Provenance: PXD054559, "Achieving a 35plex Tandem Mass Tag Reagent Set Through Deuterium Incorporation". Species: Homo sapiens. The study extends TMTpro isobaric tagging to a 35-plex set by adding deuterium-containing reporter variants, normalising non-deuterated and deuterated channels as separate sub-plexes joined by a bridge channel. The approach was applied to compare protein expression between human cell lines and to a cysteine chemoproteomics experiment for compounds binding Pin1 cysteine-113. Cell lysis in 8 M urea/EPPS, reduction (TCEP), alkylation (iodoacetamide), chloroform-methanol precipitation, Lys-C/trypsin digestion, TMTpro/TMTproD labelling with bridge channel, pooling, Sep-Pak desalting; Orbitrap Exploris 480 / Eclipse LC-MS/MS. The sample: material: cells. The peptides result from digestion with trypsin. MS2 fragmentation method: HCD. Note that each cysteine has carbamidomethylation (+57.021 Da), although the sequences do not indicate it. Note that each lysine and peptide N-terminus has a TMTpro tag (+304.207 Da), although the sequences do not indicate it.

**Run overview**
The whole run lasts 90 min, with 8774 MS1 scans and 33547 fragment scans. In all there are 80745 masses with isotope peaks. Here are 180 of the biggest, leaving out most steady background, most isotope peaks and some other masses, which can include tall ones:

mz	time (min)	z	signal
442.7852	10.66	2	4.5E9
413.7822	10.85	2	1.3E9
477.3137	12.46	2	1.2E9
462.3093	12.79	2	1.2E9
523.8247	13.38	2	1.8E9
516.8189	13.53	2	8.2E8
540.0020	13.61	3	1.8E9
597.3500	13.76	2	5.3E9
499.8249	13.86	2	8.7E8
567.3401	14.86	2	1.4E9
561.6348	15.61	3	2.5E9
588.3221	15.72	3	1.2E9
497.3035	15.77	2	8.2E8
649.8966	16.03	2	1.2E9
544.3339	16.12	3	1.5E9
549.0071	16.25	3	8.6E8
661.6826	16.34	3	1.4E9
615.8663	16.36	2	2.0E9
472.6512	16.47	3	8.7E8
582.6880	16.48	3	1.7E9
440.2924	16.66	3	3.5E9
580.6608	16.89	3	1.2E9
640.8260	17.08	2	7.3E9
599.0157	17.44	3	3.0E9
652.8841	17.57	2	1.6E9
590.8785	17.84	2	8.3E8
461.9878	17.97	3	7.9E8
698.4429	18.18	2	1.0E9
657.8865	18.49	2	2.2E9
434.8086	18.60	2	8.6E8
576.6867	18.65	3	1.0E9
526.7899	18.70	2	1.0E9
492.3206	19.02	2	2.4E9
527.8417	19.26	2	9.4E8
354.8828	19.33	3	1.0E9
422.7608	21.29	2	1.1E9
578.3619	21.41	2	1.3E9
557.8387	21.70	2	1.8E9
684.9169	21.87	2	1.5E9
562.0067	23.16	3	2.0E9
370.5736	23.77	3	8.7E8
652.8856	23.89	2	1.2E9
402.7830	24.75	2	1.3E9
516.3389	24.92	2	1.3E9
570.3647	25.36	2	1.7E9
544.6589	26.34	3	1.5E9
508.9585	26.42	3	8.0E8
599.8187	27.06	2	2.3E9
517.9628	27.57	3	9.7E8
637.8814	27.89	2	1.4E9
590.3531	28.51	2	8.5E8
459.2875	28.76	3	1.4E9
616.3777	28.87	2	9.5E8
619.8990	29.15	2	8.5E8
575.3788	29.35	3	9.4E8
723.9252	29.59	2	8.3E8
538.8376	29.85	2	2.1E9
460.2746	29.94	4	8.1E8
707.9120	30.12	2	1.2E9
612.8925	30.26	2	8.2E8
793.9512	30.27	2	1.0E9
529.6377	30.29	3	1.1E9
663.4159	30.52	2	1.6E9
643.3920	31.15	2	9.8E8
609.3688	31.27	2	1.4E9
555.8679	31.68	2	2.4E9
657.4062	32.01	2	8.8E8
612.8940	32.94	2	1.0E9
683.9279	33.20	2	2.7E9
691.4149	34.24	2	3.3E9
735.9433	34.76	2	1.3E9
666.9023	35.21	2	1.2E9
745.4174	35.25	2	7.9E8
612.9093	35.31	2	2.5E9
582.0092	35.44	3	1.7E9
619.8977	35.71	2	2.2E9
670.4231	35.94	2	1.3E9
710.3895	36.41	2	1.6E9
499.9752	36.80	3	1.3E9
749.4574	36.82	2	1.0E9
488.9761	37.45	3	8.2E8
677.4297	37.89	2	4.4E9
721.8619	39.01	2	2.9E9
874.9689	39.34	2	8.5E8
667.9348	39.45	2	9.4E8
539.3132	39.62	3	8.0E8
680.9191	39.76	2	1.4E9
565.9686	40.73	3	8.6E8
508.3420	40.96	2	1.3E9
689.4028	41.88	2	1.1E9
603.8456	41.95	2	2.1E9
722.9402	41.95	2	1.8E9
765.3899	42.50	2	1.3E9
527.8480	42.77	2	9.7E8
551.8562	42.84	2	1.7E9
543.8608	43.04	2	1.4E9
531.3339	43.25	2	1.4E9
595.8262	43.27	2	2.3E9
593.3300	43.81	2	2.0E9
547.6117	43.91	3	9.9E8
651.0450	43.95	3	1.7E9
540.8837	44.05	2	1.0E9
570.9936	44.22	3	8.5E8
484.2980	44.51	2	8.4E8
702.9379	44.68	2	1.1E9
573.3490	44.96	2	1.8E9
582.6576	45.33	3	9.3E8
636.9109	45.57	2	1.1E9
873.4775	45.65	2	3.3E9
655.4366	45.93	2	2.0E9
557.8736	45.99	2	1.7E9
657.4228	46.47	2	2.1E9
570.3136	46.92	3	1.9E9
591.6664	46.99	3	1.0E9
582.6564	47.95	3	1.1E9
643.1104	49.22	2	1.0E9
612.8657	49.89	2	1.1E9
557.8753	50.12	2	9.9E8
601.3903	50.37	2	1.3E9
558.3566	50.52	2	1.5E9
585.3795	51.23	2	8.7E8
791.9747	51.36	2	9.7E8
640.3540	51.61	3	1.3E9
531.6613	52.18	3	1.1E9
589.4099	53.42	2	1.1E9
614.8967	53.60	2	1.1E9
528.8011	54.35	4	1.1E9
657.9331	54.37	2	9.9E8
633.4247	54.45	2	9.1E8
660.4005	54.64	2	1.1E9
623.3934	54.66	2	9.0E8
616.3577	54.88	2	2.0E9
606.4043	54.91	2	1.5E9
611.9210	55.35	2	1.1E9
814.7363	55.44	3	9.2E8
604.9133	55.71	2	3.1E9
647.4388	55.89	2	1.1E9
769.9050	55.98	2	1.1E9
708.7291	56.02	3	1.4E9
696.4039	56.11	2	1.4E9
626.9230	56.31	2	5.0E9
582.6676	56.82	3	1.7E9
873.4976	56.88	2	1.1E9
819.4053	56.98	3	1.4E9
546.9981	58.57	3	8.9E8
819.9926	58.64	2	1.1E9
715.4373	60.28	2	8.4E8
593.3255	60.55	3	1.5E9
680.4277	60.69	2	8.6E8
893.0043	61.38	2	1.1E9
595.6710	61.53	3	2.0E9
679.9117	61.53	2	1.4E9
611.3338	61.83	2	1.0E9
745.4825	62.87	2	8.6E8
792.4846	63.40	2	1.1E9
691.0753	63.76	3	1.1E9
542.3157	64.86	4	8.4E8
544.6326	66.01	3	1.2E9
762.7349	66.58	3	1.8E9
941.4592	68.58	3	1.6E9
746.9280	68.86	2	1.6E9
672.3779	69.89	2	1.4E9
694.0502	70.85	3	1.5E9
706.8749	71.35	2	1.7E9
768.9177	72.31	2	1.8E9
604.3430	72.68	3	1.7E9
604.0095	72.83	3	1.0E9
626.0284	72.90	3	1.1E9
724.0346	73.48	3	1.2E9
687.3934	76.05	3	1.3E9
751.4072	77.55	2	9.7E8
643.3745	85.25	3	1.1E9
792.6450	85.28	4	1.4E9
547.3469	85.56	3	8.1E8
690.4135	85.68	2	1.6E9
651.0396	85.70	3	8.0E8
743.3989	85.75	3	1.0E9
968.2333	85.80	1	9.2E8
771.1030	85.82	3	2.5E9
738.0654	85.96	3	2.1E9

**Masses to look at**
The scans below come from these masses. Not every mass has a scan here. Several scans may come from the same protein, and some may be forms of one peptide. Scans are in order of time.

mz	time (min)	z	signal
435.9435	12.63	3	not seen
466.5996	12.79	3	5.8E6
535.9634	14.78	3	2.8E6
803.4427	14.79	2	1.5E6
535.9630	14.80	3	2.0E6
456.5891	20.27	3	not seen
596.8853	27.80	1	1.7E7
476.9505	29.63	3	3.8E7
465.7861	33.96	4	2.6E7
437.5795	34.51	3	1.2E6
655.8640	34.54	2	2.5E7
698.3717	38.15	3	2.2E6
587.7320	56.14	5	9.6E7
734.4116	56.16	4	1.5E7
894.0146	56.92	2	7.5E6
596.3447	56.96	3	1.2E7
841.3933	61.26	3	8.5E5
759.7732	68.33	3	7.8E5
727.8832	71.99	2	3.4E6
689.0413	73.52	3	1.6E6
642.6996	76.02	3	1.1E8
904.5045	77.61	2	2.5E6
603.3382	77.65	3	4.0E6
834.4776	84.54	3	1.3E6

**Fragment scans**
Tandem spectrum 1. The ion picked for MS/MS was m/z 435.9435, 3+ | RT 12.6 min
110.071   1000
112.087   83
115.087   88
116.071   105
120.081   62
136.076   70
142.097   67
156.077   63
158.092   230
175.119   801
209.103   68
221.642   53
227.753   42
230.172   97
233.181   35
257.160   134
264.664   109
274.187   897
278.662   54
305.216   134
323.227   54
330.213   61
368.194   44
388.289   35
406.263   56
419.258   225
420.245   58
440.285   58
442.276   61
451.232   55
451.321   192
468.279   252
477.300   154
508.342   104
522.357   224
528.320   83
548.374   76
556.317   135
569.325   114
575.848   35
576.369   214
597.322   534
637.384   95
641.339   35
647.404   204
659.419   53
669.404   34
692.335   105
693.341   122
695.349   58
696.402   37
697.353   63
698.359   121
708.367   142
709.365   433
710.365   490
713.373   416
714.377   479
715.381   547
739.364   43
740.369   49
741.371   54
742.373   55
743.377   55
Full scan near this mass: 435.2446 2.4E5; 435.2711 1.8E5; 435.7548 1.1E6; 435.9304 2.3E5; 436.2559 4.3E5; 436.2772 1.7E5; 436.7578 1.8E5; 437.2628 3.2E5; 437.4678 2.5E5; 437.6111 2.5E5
Marked peaks: y1 (451.321), y2 (522.357), y3 (659.419), y3++ (330.213), b1 (406.263), b2 (477.300), b3 (576.369), b4 (647.404), a3 (548.374), imm. H (110.071), tag ion (305.216)
Likeliest peptide: TAVAHAK
Confidence in the match: firm, 98%
Not ruled out: none found
Protein: Large ribosomal subunit protein uL22m (MRPL22, Q9NWU5)

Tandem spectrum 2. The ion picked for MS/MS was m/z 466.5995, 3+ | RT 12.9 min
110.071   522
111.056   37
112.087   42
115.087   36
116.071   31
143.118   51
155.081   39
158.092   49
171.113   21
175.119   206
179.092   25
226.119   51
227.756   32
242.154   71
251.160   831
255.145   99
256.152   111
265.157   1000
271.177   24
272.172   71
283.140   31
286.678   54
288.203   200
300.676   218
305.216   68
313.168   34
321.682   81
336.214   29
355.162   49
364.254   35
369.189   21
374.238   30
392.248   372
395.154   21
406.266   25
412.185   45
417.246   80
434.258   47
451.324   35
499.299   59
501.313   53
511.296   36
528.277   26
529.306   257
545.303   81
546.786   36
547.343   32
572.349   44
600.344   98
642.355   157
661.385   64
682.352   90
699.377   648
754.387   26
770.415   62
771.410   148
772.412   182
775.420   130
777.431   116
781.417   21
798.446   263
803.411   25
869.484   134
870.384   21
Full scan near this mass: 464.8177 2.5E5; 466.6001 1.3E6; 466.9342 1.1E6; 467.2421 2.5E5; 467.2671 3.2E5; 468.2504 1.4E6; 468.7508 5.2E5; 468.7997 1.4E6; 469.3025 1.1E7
Marked peaks: y1 (175.119), y2 (288.203), y3 (417.246), y4 (545.303), y5 (642.355), y5++ (321.682), y6 (699.377), y7 (798.446), y8 (869.484), b1 (392.248), b2 (529.306), b2++ (265.157), b3 (600.344), b3++ (300.676), y1-NH3 (158.092), y2-NH3 (271.177), y4-NH3 (528.277), y5-NH3++ (313.168), y6-NH3 (682.352), y7-NH3 (781.417), b2-H2O (511.296), b2-H2O++ (256.152), b8-H2O++ (546.786), a1 (364.254), a2 (501.313), a3 (572.349), internal AV-CO (143.118), internal GP (155.081), internal AV (171.113), internal PQ (226.119), internal GPQ (283.140), internal PQE (355.162), internal GPQE (412.185), imm. H (110.071), imm. R-NH3 (112.087), tag ion (305.216)
Likeliest peptide: SHAVGPQEIR
Confidence in the match: firm, 99%
Not ruled out: none found
Protein: ATP-dependent DNA helicase DDX31 (DDX31, Q9H8H2)

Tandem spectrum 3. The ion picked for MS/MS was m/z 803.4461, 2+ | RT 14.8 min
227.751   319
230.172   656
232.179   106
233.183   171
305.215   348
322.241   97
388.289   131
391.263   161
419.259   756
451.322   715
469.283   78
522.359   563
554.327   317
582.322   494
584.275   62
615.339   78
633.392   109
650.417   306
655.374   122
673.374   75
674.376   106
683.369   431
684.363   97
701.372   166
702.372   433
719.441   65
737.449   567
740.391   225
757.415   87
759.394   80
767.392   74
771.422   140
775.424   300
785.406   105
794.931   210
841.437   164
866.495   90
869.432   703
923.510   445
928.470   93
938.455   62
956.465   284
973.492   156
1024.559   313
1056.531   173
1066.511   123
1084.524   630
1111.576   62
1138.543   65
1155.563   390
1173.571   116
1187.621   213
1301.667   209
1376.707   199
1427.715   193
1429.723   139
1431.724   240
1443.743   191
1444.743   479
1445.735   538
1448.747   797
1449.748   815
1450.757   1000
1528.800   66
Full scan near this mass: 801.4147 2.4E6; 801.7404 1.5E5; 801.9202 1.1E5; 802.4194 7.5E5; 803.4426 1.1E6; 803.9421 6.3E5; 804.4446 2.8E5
Marked peaks: y1 (451.322), y2 (522.359), y3 (650.417), y4 (737.449), y5 (866.495), y6 (923.510), y7 (1024.559), y8 (1187.621), b1 (419.259), b2 (582.322), b3 (683.369), b4 (740.391), b5 (869.432), b6 (956.465), b7 (1084.524), b8 (1155.563), y3-NH3 (633.392), y4-H2O (719.441), b6-H2O (938.455), b7-H2O (1066.511), b8-NH3 (1138.543), a1 (391.263), a2 (554.327), a3 (655.374), a5 (841.437), a6 (928.470), a7 (1056.531), precursor-NH3++ (794.931), tag ion (305.215)
Likeliest peptide: NYTGESQAK
Confidence in the match: good, 90%
Not ruled out: none found
Protein: Coiled-coil domain-containing protein 117 (CCDC117, Q8IWD4)

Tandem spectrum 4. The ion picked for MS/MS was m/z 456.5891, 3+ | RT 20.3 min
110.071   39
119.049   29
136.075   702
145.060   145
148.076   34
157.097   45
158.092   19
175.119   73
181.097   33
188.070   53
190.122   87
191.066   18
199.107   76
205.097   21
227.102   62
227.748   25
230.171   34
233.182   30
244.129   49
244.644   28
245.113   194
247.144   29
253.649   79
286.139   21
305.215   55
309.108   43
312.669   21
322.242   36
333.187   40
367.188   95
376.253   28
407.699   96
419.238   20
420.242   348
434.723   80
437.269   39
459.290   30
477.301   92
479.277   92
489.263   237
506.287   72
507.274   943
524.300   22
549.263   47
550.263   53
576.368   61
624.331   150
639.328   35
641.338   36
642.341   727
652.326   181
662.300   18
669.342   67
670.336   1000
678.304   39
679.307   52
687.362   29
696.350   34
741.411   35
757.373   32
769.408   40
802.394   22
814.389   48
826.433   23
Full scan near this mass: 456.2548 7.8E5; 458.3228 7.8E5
Marked peaks: y1 (175.119), y3 (333.187), y5 (549.263), y6 (678.304), b1 (376.253), b2 (477.301), b3 (576.368), y1-NH3 (158.092), b2-H2O (459.290), tag ion (305.215), y5 isotope (550.263), y6 isotope (679.307)
Likeliest peptide: ATVLESEGTR via the M+1 peak
Confidence in the match: good, 85%
Not ruled out: none found
Protein: Stomatin-like protein 2, mitochondrial (STOML2, Q9UJZ1)

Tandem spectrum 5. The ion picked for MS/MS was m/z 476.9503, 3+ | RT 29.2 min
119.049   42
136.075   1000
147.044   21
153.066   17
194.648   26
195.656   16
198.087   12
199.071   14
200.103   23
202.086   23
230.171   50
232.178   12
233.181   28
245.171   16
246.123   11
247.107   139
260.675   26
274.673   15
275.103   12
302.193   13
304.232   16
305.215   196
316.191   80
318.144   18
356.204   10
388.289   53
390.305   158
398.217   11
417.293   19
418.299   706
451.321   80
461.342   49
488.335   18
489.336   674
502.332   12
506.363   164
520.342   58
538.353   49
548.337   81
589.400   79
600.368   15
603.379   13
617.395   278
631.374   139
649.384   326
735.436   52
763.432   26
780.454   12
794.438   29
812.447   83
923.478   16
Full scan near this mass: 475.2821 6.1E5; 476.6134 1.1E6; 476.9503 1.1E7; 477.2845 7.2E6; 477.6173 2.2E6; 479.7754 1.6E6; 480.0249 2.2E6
Marked peaks: y1 (451.321), y2 (520.342), y2++ (260.675), y3 (649.384), y4 (812.447), b1 (418.299), b2 (489.336), b3 (617.395), b4 (780.454), y2-H2O (502.332), y3-H2O (631.374), y3-H2O++ (316.191), y4-H2O (794.438), y4-NH3++ (398.217), y5-NH3 (923.478), b3-NH3 (600.368), b4-NH3 (763.432), a1 (390.305), a2 (461.342), a3 (589.400), internal ES(-h2o) (199.071), internal AQ (200.103), imm. Y (136.075), tag ion (305.215)
Likeliest peptide: LAQYES(-h2o)K
Confidence in the match: fair, 75%
Not ruled out: LAQYE(-h2o)SK - speculative, 15%
The site of the modification is ambiguous.
Protein: Elongation factor 1-beta (EEF1B2, P24534)

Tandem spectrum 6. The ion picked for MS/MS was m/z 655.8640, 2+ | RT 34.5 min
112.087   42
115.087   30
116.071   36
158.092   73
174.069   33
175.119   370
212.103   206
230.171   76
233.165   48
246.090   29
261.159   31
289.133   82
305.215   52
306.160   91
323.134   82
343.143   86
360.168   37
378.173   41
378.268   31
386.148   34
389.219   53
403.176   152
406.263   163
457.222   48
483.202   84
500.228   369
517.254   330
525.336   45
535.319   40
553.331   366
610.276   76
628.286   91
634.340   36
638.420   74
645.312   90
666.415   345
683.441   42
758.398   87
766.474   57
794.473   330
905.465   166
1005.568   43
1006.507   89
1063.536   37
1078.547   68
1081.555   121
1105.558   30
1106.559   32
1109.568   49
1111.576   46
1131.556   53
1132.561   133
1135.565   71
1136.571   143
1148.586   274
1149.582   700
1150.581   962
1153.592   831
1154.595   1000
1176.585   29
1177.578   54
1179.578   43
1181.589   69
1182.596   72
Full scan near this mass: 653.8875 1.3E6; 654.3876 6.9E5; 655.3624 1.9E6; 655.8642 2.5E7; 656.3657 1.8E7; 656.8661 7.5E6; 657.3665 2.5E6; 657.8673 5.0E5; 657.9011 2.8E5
Marked peaks: y1 (175.119), y2 (306.160), y4 (517.254), y5 (645.312), y6 (758.398), y7 (905.465), b1 (406.263), b2 (553.331), b3 (666.415), b4 (794.473), b6 (1005.568), y1-NH3 (158.092), y2-NH3 (289.133), y3-NH3 (403.176), y4-NH3 (500.228), y5-NH3 (628.286), b2-H2O (535.319), a1 (378.268), a2 (525.336), a3 (638.420), a4 (766.474), internal PNM (343.143), internal FIQ (389.219), imm. R-NH3 (112.087), tag ion (305.215)
Likeliest peptide: TFIQPNMR
Confidence in the match: firm, 99%
Not ruled out: none found
Protein: Amidophosphoribosyltransferase (PPAT, Q06203)

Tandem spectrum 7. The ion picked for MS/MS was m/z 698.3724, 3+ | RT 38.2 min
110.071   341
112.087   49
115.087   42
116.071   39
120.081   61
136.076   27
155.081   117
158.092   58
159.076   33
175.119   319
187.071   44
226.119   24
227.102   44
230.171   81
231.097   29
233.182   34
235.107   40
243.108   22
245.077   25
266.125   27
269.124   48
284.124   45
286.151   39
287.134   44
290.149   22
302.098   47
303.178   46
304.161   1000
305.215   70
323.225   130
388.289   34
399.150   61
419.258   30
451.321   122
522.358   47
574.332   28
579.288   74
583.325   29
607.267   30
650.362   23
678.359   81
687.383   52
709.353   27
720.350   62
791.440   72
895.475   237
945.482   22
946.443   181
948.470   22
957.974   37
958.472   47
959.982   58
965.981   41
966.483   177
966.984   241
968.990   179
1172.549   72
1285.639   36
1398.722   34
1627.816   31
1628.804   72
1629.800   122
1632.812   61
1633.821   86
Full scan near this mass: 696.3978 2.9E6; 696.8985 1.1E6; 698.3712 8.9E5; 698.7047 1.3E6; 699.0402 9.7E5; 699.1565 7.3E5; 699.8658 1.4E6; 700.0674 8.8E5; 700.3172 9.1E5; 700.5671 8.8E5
Marked peaks: y1 (175.119), y2 (304.161), y5 (607.267), y6 (720.350), y8 (946.443), b1 (419.258), b2 (579.288), b3 (678.359), b4 (791.440), b7++ (574.332), b9++ (687.383), b13++ (895.475), y1-NH3 (158.092), y2-H2O (286.151), y2-NH3 (287.134), y10-NH3 (1172.549), y11-NH3 (1285.639), y12-NH3 (1398.722), a3 (650.362), internal PE (227.102), internal DE (245.077), imm. R-NH3 (112.087), tag ion (305.215)
Likeliest peptide: NCVLLSRPEISTDER
Confidence in the match: firm, 99%
Not ruled out: none found
Protein: Protein transport protein Sec24D (SEC24D, O94855)

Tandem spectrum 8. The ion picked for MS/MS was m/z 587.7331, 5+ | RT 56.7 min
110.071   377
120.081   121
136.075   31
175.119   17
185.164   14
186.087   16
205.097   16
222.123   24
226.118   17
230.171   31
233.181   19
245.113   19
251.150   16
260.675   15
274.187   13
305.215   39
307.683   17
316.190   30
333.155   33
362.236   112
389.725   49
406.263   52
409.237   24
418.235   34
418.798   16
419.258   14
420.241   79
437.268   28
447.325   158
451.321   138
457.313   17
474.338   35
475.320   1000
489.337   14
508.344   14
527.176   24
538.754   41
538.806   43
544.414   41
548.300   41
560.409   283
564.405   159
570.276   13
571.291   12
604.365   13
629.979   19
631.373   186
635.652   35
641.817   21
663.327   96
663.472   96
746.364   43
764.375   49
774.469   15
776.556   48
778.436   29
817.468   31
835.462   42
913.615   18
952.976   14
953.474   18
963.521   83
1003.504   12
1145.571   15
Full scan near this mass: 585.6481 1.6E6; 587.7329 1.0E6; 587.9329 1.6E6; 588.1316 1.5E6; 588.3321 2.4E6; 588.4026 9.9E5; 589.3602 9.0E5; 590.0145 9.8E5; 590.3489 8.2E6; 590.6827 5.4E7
Marked peaks: y1 (451.321), y2 (564.405), y3 (663.472), y4 (776.556), y5 (913.615), y5++ (457.313), b1 (420.241), b2 (548.300), b3 (663.327), b4 (764.375), b13+++ (570.276), b4-H2O (746.364), b15-H2O++ (952.976), b15-NH3++ (953.474), imm. H (110.071), tag ion (305.215)
Likeliest peptide: DQDTLSQHGIHDGLTVHLVIK
Confidence in the match: firm, 99%
Not ruled out: none found
Protein: Ubiquilin-1 (UBQLN1, Q9UMX0)

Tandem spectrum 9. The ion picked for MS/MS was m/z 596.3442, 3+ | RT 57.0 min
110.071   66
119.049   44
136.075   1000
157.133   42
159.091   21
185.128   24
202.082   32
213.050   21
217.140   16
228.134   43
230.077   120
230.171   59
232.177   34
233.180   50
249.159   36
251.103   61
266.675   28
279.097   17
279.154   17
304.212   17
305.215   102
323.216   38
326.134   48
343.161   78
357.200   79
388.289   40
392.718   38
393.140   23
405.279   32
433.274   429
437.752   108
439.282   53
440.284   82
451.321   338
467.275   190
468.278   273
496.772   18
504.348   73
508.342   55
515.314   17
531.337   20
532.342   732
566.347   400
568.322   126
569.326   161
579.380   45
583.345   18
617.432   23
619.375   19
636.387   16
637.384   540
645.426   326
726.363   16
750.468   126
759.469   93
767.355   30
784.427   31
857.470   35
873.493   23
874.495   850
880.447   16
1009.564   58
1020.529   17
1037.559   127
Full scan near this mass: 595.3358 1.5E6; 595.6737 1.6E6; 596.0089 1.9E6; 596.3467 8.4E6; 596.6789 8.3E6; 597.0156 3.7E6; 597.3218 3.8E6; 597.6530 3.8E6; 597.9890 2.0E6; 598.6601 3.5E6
Marked peaks: y1 (451.321), y2 (566.347), y3 (637.384), y4 (750.468), b1 (433.274), b2 (532.342), b3 (645.426), b4 (759.469), b5 (874.495), b6 (1037.559), y3-H2O (619.375), b2-NH3 (515.314), b5-NH3 (857.470), b6-NH3 (1020.529), a1 (405.279), a2 (504.348), a3 (617.432), a6 (1009.564), internal LA-CO (157.133), internal LA (185.128), internal ND-CO (202.082), internal LN (228.134), internal ND (230.077), internal DY-CO (251.103), internal DY (279.097), internal LND (343.161), internal NDY (393.140), imm. Y (136.075), tag ion (305.215)
Likeliest peptide: QVLNDYLADK
Confidence in the match: firm, 99%
Not ruled out: none found
Protein: Elongation factor 1-beta (EEF1B2, P24534)

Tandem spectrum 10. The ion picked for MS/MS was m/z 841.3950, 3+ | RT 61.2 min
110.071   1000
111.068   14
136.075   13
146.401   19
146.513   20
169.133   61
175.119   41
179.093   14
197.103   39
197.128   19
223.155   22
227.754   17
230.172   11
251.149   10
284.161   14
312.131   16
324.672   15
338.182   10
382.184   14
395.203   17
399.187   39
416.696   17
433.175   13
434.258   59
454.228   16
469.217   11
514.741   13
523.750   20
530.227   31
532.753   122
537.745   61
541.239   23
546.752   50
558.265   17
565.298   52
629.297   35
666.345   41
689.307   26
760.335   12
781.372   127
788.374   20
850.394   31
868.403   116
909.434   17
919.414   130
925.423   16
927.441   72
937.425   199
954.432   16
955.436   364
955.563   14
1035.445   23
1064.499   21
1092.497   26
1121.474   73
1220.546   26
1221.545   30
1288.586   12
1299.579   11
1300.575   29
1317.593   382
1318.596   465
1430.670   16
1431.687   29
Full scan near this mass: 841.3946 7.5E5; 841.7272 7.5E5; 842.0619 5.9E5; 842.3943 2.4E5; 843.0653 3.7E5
Marked peaks: y1 (175.119), y2 (338.182), y3 (395.203), y4 (558.265), y5 (689.307), y6 (788.374), y7 (919.414), y9 (1121.474), y10 (1220.546), y11 (1317.593), y12 (1430.670), b1 (434.258), b2 (565.298), b3 (666.345), b4 (781.372), b5 (868.403), b6 (955.436), b7 (1092.497), b7++ (546.752), b16++ (1064.499), y4-NH3 (541.239), y11-H2O (1299.579), y11-NH3 (1300.575), b5-H2O (850.394), b6-H2O (937.425), b7-H2O++ (537.745), a6 (927.441), internal PV-CO (169.133), internal PV (197.128), internal HI-CO (223.155), internal HI (251.149), internal PVS (284.161), internal SSH (312.131), internal PVSD (399.187), internal VSDM (433.175), internal PVSDM (530.227), internal PVSDMV (629.297), imm. H (110.071), imm. Y (136.075), y10 isotope (1221.545), y11 isotope (1318.596)
Likeliest peptide: EMTDSSHIPVSDMVMYGYR
Confidence in the match: firm, 99%
Not ruled out: none found
Protein: Bifunctional polynucleotide phosphatase/kinase (PNKP, Q96T60)

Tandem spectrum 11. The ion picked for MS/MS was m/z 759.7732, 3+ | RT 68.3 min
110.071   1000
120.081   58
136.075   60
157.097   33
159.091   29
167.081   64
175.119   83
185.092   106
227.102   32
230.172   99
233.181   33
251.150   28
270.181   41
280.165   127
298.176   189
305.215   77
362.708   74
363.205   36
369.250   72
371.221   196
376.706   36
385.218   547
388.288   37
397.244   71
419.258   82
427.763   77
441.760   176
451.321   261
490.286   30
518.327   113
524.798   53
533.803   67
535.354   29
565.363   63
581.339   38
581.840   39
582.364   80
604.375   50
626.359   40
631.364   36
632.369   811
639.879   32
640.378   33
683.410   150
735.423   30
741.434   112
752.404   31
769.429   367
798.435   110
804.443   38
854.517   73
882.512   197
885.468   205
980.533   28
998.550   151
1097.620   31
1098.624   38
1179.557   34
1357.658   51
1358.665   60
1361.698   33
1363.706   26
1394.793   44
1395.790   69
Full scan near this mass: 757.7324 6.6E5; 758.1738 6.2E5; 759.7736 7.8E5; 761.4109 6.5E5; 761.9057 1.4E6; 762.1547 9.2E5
Marked peaks: y1 (451.321), y2 (582.364), y3 (683.410), y4 (798.435), y5 (885.468), y6 (998.550), y7 (1097.620), y10 (1394.793), b1 (419.258), b2 (518.327), b3 (632.369), b4 (769.429), b4++ (385.218), b5 (882.512), b5++ (441.760), b6++ (490.286), b7++ (533.803), b9++ (639.879), y6-H2O (980.533), b4-NH3 (752.404), b4-NH3++ (376.706), b7-H2O++ (524.798), b8-H2O++ (581.339), b9-NH3++ (631.364), a3 (604.375), a4 (741.434), a5 (854.517), internal PS-CO (157.097), internal PS-H2O (167.081), internal PS (185.092), internal HL (251.150), internal LPS-H2O (280.165), internal LPS (298.176), internal PSLV (397.244), imm. H (110.071), tag ion (305.215), b8-H2O++ isotope (581.840), b9++ isotope (640.378), y7 isotope (1098.624), y10 isotope (1395.790)
Likeliest peptide: NVNHLPSLVLSDTMK via the M+1 peak
Confidence in the match: firm, 99%
Not ruled out: none found
Protein: Coiled-coil domain-containing protein 117 (CCDC117, Q8IWD4)

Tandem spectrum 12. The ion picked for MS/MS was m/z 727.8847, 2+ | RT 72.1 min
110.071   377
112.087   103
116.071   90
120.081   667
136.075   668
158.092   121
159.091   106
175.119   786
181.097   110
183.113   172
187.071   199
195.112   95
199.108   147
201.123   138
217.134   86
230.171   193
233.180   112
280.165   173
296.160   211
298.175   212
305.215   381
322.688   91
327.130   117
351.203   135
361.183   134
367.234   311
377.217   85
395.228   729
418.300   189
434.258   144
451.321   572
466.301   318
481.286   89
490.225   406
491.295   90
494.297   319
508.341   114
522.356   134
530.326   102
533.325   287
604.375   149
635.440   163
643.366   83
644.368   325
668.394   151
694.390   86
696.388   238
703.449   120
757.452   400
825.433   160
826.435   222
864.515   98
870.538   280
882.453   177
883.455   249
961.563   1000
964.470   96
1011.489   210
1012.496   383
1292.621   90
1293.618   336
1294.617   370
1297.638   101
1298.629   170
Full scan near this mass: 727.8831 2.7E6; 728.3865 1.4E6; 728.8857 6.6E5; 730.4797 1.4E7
Marked peaks: y1 (175.119), y3 (361.183), y4 (490.225), y8 (964.470), b1 (491.295), b2 (604.375), b3 (703.449), y1-NH3 (158.092), imm. R-NH3 (112.087), imm. F (120.081), imm. W (159.091), tag ion (305.215)
Likeliest peptide: WLVFDEADR
Confidence in the match: firm, 99%
Not ruled out: none found
Protein: ATP-dependent DNA helicase DDX31 (DDX31, Q9H8H2)

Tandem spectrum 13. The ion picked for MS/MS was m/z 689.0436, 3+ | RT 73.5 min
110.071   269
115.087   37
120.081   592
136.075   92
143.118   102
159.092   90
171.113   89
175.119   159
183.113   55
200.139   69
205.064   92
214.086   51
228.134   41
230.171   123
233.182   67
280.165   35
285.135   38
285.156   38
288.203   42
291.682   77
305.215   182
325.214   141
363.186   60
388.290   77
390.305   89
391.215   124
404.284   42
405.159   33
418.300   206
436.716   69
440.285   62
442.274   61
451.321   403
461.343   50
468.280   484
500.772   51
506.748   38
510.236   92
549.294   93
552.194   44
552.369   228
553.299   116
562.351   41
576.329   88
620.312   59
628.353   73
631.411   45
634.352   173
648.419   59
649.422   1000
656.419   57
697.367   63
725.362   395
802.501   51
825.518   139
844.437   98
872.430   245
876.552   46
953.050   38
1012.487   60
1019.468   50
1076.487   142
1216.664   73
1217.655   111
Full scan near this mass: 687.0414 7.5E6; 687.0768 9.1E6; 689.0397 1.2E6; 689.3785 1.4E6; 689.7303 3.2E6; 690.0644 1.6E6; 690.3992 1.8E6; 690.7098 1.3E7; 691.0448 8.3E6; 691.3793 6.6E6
Marked peaks: y1 (451.321), y2 (552.369), y3 (649.422), y3++ (325.214), y5 (876.552), b1 (468.280), b3 (725.362), b4 (872.430), b5 (1019.468), b6 (1076.487), y3-H2O (631.411), b6-CH4SO (1012.487), a1 (440.285), a3 (697.367), a4 (844.437), internal GI-CO (143.118), internal GI (171.113), internal IN-CO (200.139), internal M(ox)G (205.064), internal IN (228.134), internal GIN (285.156), internal PCF (405.159), internal PCFM(ox) (552.194), imm. F (120.081), imm. Y (136.075), tag ion (305.215)
Likeliest peptide: YPCFM(ox)GINIPTK
Confidence in the match: firm, 99%
Not ruled out: none found
Protein: Amidophosphoribosyltransferase (PPAT, Q06203)

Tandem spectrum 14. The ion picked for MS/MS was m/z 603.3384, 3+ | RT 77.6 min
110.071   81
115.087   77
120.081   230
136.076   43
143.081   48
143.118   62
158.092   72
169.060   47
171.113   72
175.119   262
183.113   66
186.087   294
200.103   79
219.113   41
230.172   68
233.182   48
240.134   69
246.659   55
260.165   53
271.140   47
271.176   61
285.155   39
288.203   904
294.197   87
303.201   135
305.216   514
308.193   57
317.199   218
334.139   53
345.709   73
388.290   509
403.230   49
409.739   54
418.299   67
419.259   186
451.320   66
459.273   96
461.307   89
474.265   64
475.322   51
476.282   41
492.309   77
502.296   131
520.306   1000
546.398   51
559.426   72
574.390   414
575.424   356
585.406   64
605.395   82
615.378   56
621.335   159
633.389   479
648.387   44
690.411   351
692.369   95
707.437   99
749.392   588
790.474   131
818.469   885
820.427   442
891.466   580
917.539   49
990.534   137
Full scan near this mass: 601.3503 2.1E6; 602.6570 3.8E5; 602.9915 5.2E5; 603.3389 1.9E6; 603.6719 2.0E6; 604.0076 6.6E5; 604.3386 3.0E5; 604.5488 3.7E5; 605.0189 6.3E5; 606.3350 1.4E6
Marked peaks: y1 (175.119), y2 (288.203), y3 (403.230), y4 (474.265), y5 (621.335), y6 (692.369), y7 (749.392), y8 (820.427), y9 (891.466), y10 (990.534), b1 (419.259), b2 (520.306), b3 (633.389), b4 (690.411), b5 (818.469), b6 (917.539), y1-NH3 (158.092), y2-NH3 (271.176), b2-H2O (502.296), b3-H2O (615.378), a2 (492.309), a3 (605.395), a5 (790.474), internal AA-CO (115.087), internal AA (143.081), internal IG-CO (143.118), internal IG (171.113), internal GQ (186.087), internal AAG (200.103), internal AF (219.113), internal AAGA (271.140), internal GQV (285.155), internal FAD (334.139), imm. F (120.081), tag ion (305.216)
Likeliest peptide: NTIGQVAAGAFADLR
Confidence in the match: firm, 99%
Not ruled out: none found
Protein: Leucine-rich repeat and fibronectin type III domain-containing protein 1 (LRFN1, Q9P244)

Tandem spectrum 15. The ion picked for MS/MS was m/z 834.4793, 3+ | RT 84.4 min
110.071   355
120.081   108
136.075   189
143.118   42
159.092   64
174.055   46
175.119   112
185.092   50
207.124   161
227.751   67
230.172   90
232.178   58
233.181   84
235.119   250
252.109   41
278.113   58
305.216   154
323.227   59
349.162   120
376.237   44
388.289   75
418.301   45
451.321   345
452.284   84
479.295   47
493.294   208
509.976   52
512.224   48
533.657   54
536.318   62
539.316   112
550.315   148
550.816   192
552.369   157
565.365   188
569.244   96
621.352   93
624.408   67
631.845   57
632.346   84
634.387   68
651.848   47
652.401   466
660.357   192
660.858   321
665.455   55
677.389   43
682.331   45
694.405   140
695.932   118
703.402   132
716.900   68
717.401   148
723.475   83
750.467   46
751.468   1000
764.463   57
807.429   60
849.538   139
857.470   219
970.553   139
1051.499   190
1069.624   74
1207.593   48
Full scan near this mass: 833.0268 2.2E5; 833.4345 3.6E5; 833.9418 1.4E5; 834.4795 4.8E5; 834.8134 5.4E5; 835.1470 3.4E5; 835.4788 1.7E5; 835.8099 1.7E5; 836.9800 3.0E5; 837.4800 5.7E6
Marked peaks: y1 (451.321), y2 (565.365), y3 (694.405), y4 (857.470), y5 (970.553), y6 (1069.624), b1 (452.284), b2 (539.316), b3 (652.401), b4 (751.468), b6++ (493.294), b7++ (550.315), b8++ (631.845), b9++ (660.357), b10++ (716.900), b3-H2O (634.387), b9-NH3++ (651.848), a3 (624.408), a4 (723.475), internal PH-CO (207.124), internal PH (235.119), internal HN (252.109), internal NY (278.113), internal PHN (349.162), internal PHNY (512.224), internal PHNYG (569.244), internal PHNYGL (682.331), imm. H (110.071), imm. F (120.081), imm. Y (136.075), tag ion (305.216), b7++ isotope (550.816), b8++ isotope (632.346)
Likeliest peptide: FSLVPHNYGLVLYENK
Confidence in the match: good, 90%
Not ruled out: none found
Protein: Protein Niban 2 (NIBAN2, Q96TA1)

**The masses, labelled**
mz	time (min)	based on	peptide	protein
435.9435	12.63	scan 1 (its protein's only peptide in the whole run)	TAVAHAK	MRPL22 (rests on one peptide)
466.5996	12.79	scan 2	SHAVGPQEIR	DDX31
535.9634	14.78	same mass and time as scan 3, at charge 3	NYTGESQAK	CCDC117
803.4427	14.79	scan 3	NYTGESQAK	CCDC117
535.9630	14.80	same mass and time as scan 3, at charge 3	NYTGESQAK	CCDC117
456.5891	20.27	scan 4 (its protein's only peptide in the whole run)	ATVLESEGTR via the M+1 peak	STOML2 (rests on one peptide)
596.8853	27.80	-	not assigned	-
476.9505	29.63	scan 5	LAQYES(-h2o)K (site uncertain)	EEF1B2
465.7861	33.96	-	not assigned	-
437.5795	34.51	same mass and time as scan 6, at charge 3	TFIQPNMR	PPAT
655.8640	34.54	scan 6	TFIQPNMR	PPAT
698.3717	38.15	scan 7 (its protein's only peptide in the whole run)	NCVLLSRPEISTDER	SEC24D (rests on one peptide)
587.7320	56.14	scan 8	DQDTLSQHGIHDGLTVHLVIK	UBQLN1
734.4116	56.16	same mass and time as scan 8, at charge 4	DQDTLSQHGIHDGLTVHLVIK	UBQLN1
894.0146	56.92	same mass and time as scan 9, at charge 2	QVLNDYLADK	EEF1B2
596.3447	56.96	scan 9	QVLNDYLADK	EEF1B2
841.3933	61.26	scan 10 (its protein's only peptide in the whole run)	EMTDSSHIPVSDMVMYGYR	PNKP (rests on one peptide)
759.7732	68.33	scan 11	NVNHLPSLVLSDTMK via the M+1 peak	CCDC117
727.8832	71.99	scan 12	WLVFDEADR	DDX31
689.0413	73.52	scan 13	YPCFM(ox)GINIPTK	PPAT
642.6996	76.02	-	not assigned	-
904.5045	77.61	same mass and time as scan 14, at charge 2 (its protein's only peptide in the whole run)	NTIGQVAAGAFADLR	LRFN1 (rests on one peptide)
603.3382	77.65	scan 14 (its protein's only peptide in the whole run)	NTIGQVAAGAFADLR	LRFN1 (rests on one peptide)
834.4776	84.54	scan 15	FSLVPHNYGLVLYENK	NIBAN2

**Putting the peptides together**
- Scans 2 and 12: 2 peptides of ATP-dependent DNA helicase DDX31 (DDX31, Q9H8H2). These scans cover residues 384-392 and 678-687 of its 851 residues.
- Scans 3 and 11: 2 peptides of Coiled-coil domain-containing protein 117 (CCDC117, Q8IWD4). These scans cover residues 168-182 and 230-238 of its 279 residues.
- Scans 5 and 9: 2 peptides of Elongation factor 1-beta (EEF1B2, P24534). These scans cover residues 13-22 and 123-129 of its 225 residues.
- Scans 6 and 13: 2 peptides of Amidophosphoribosyltransferase (PPAT, Q06203). These scans cover residues 356-363 and 424-435 of its 517 residues.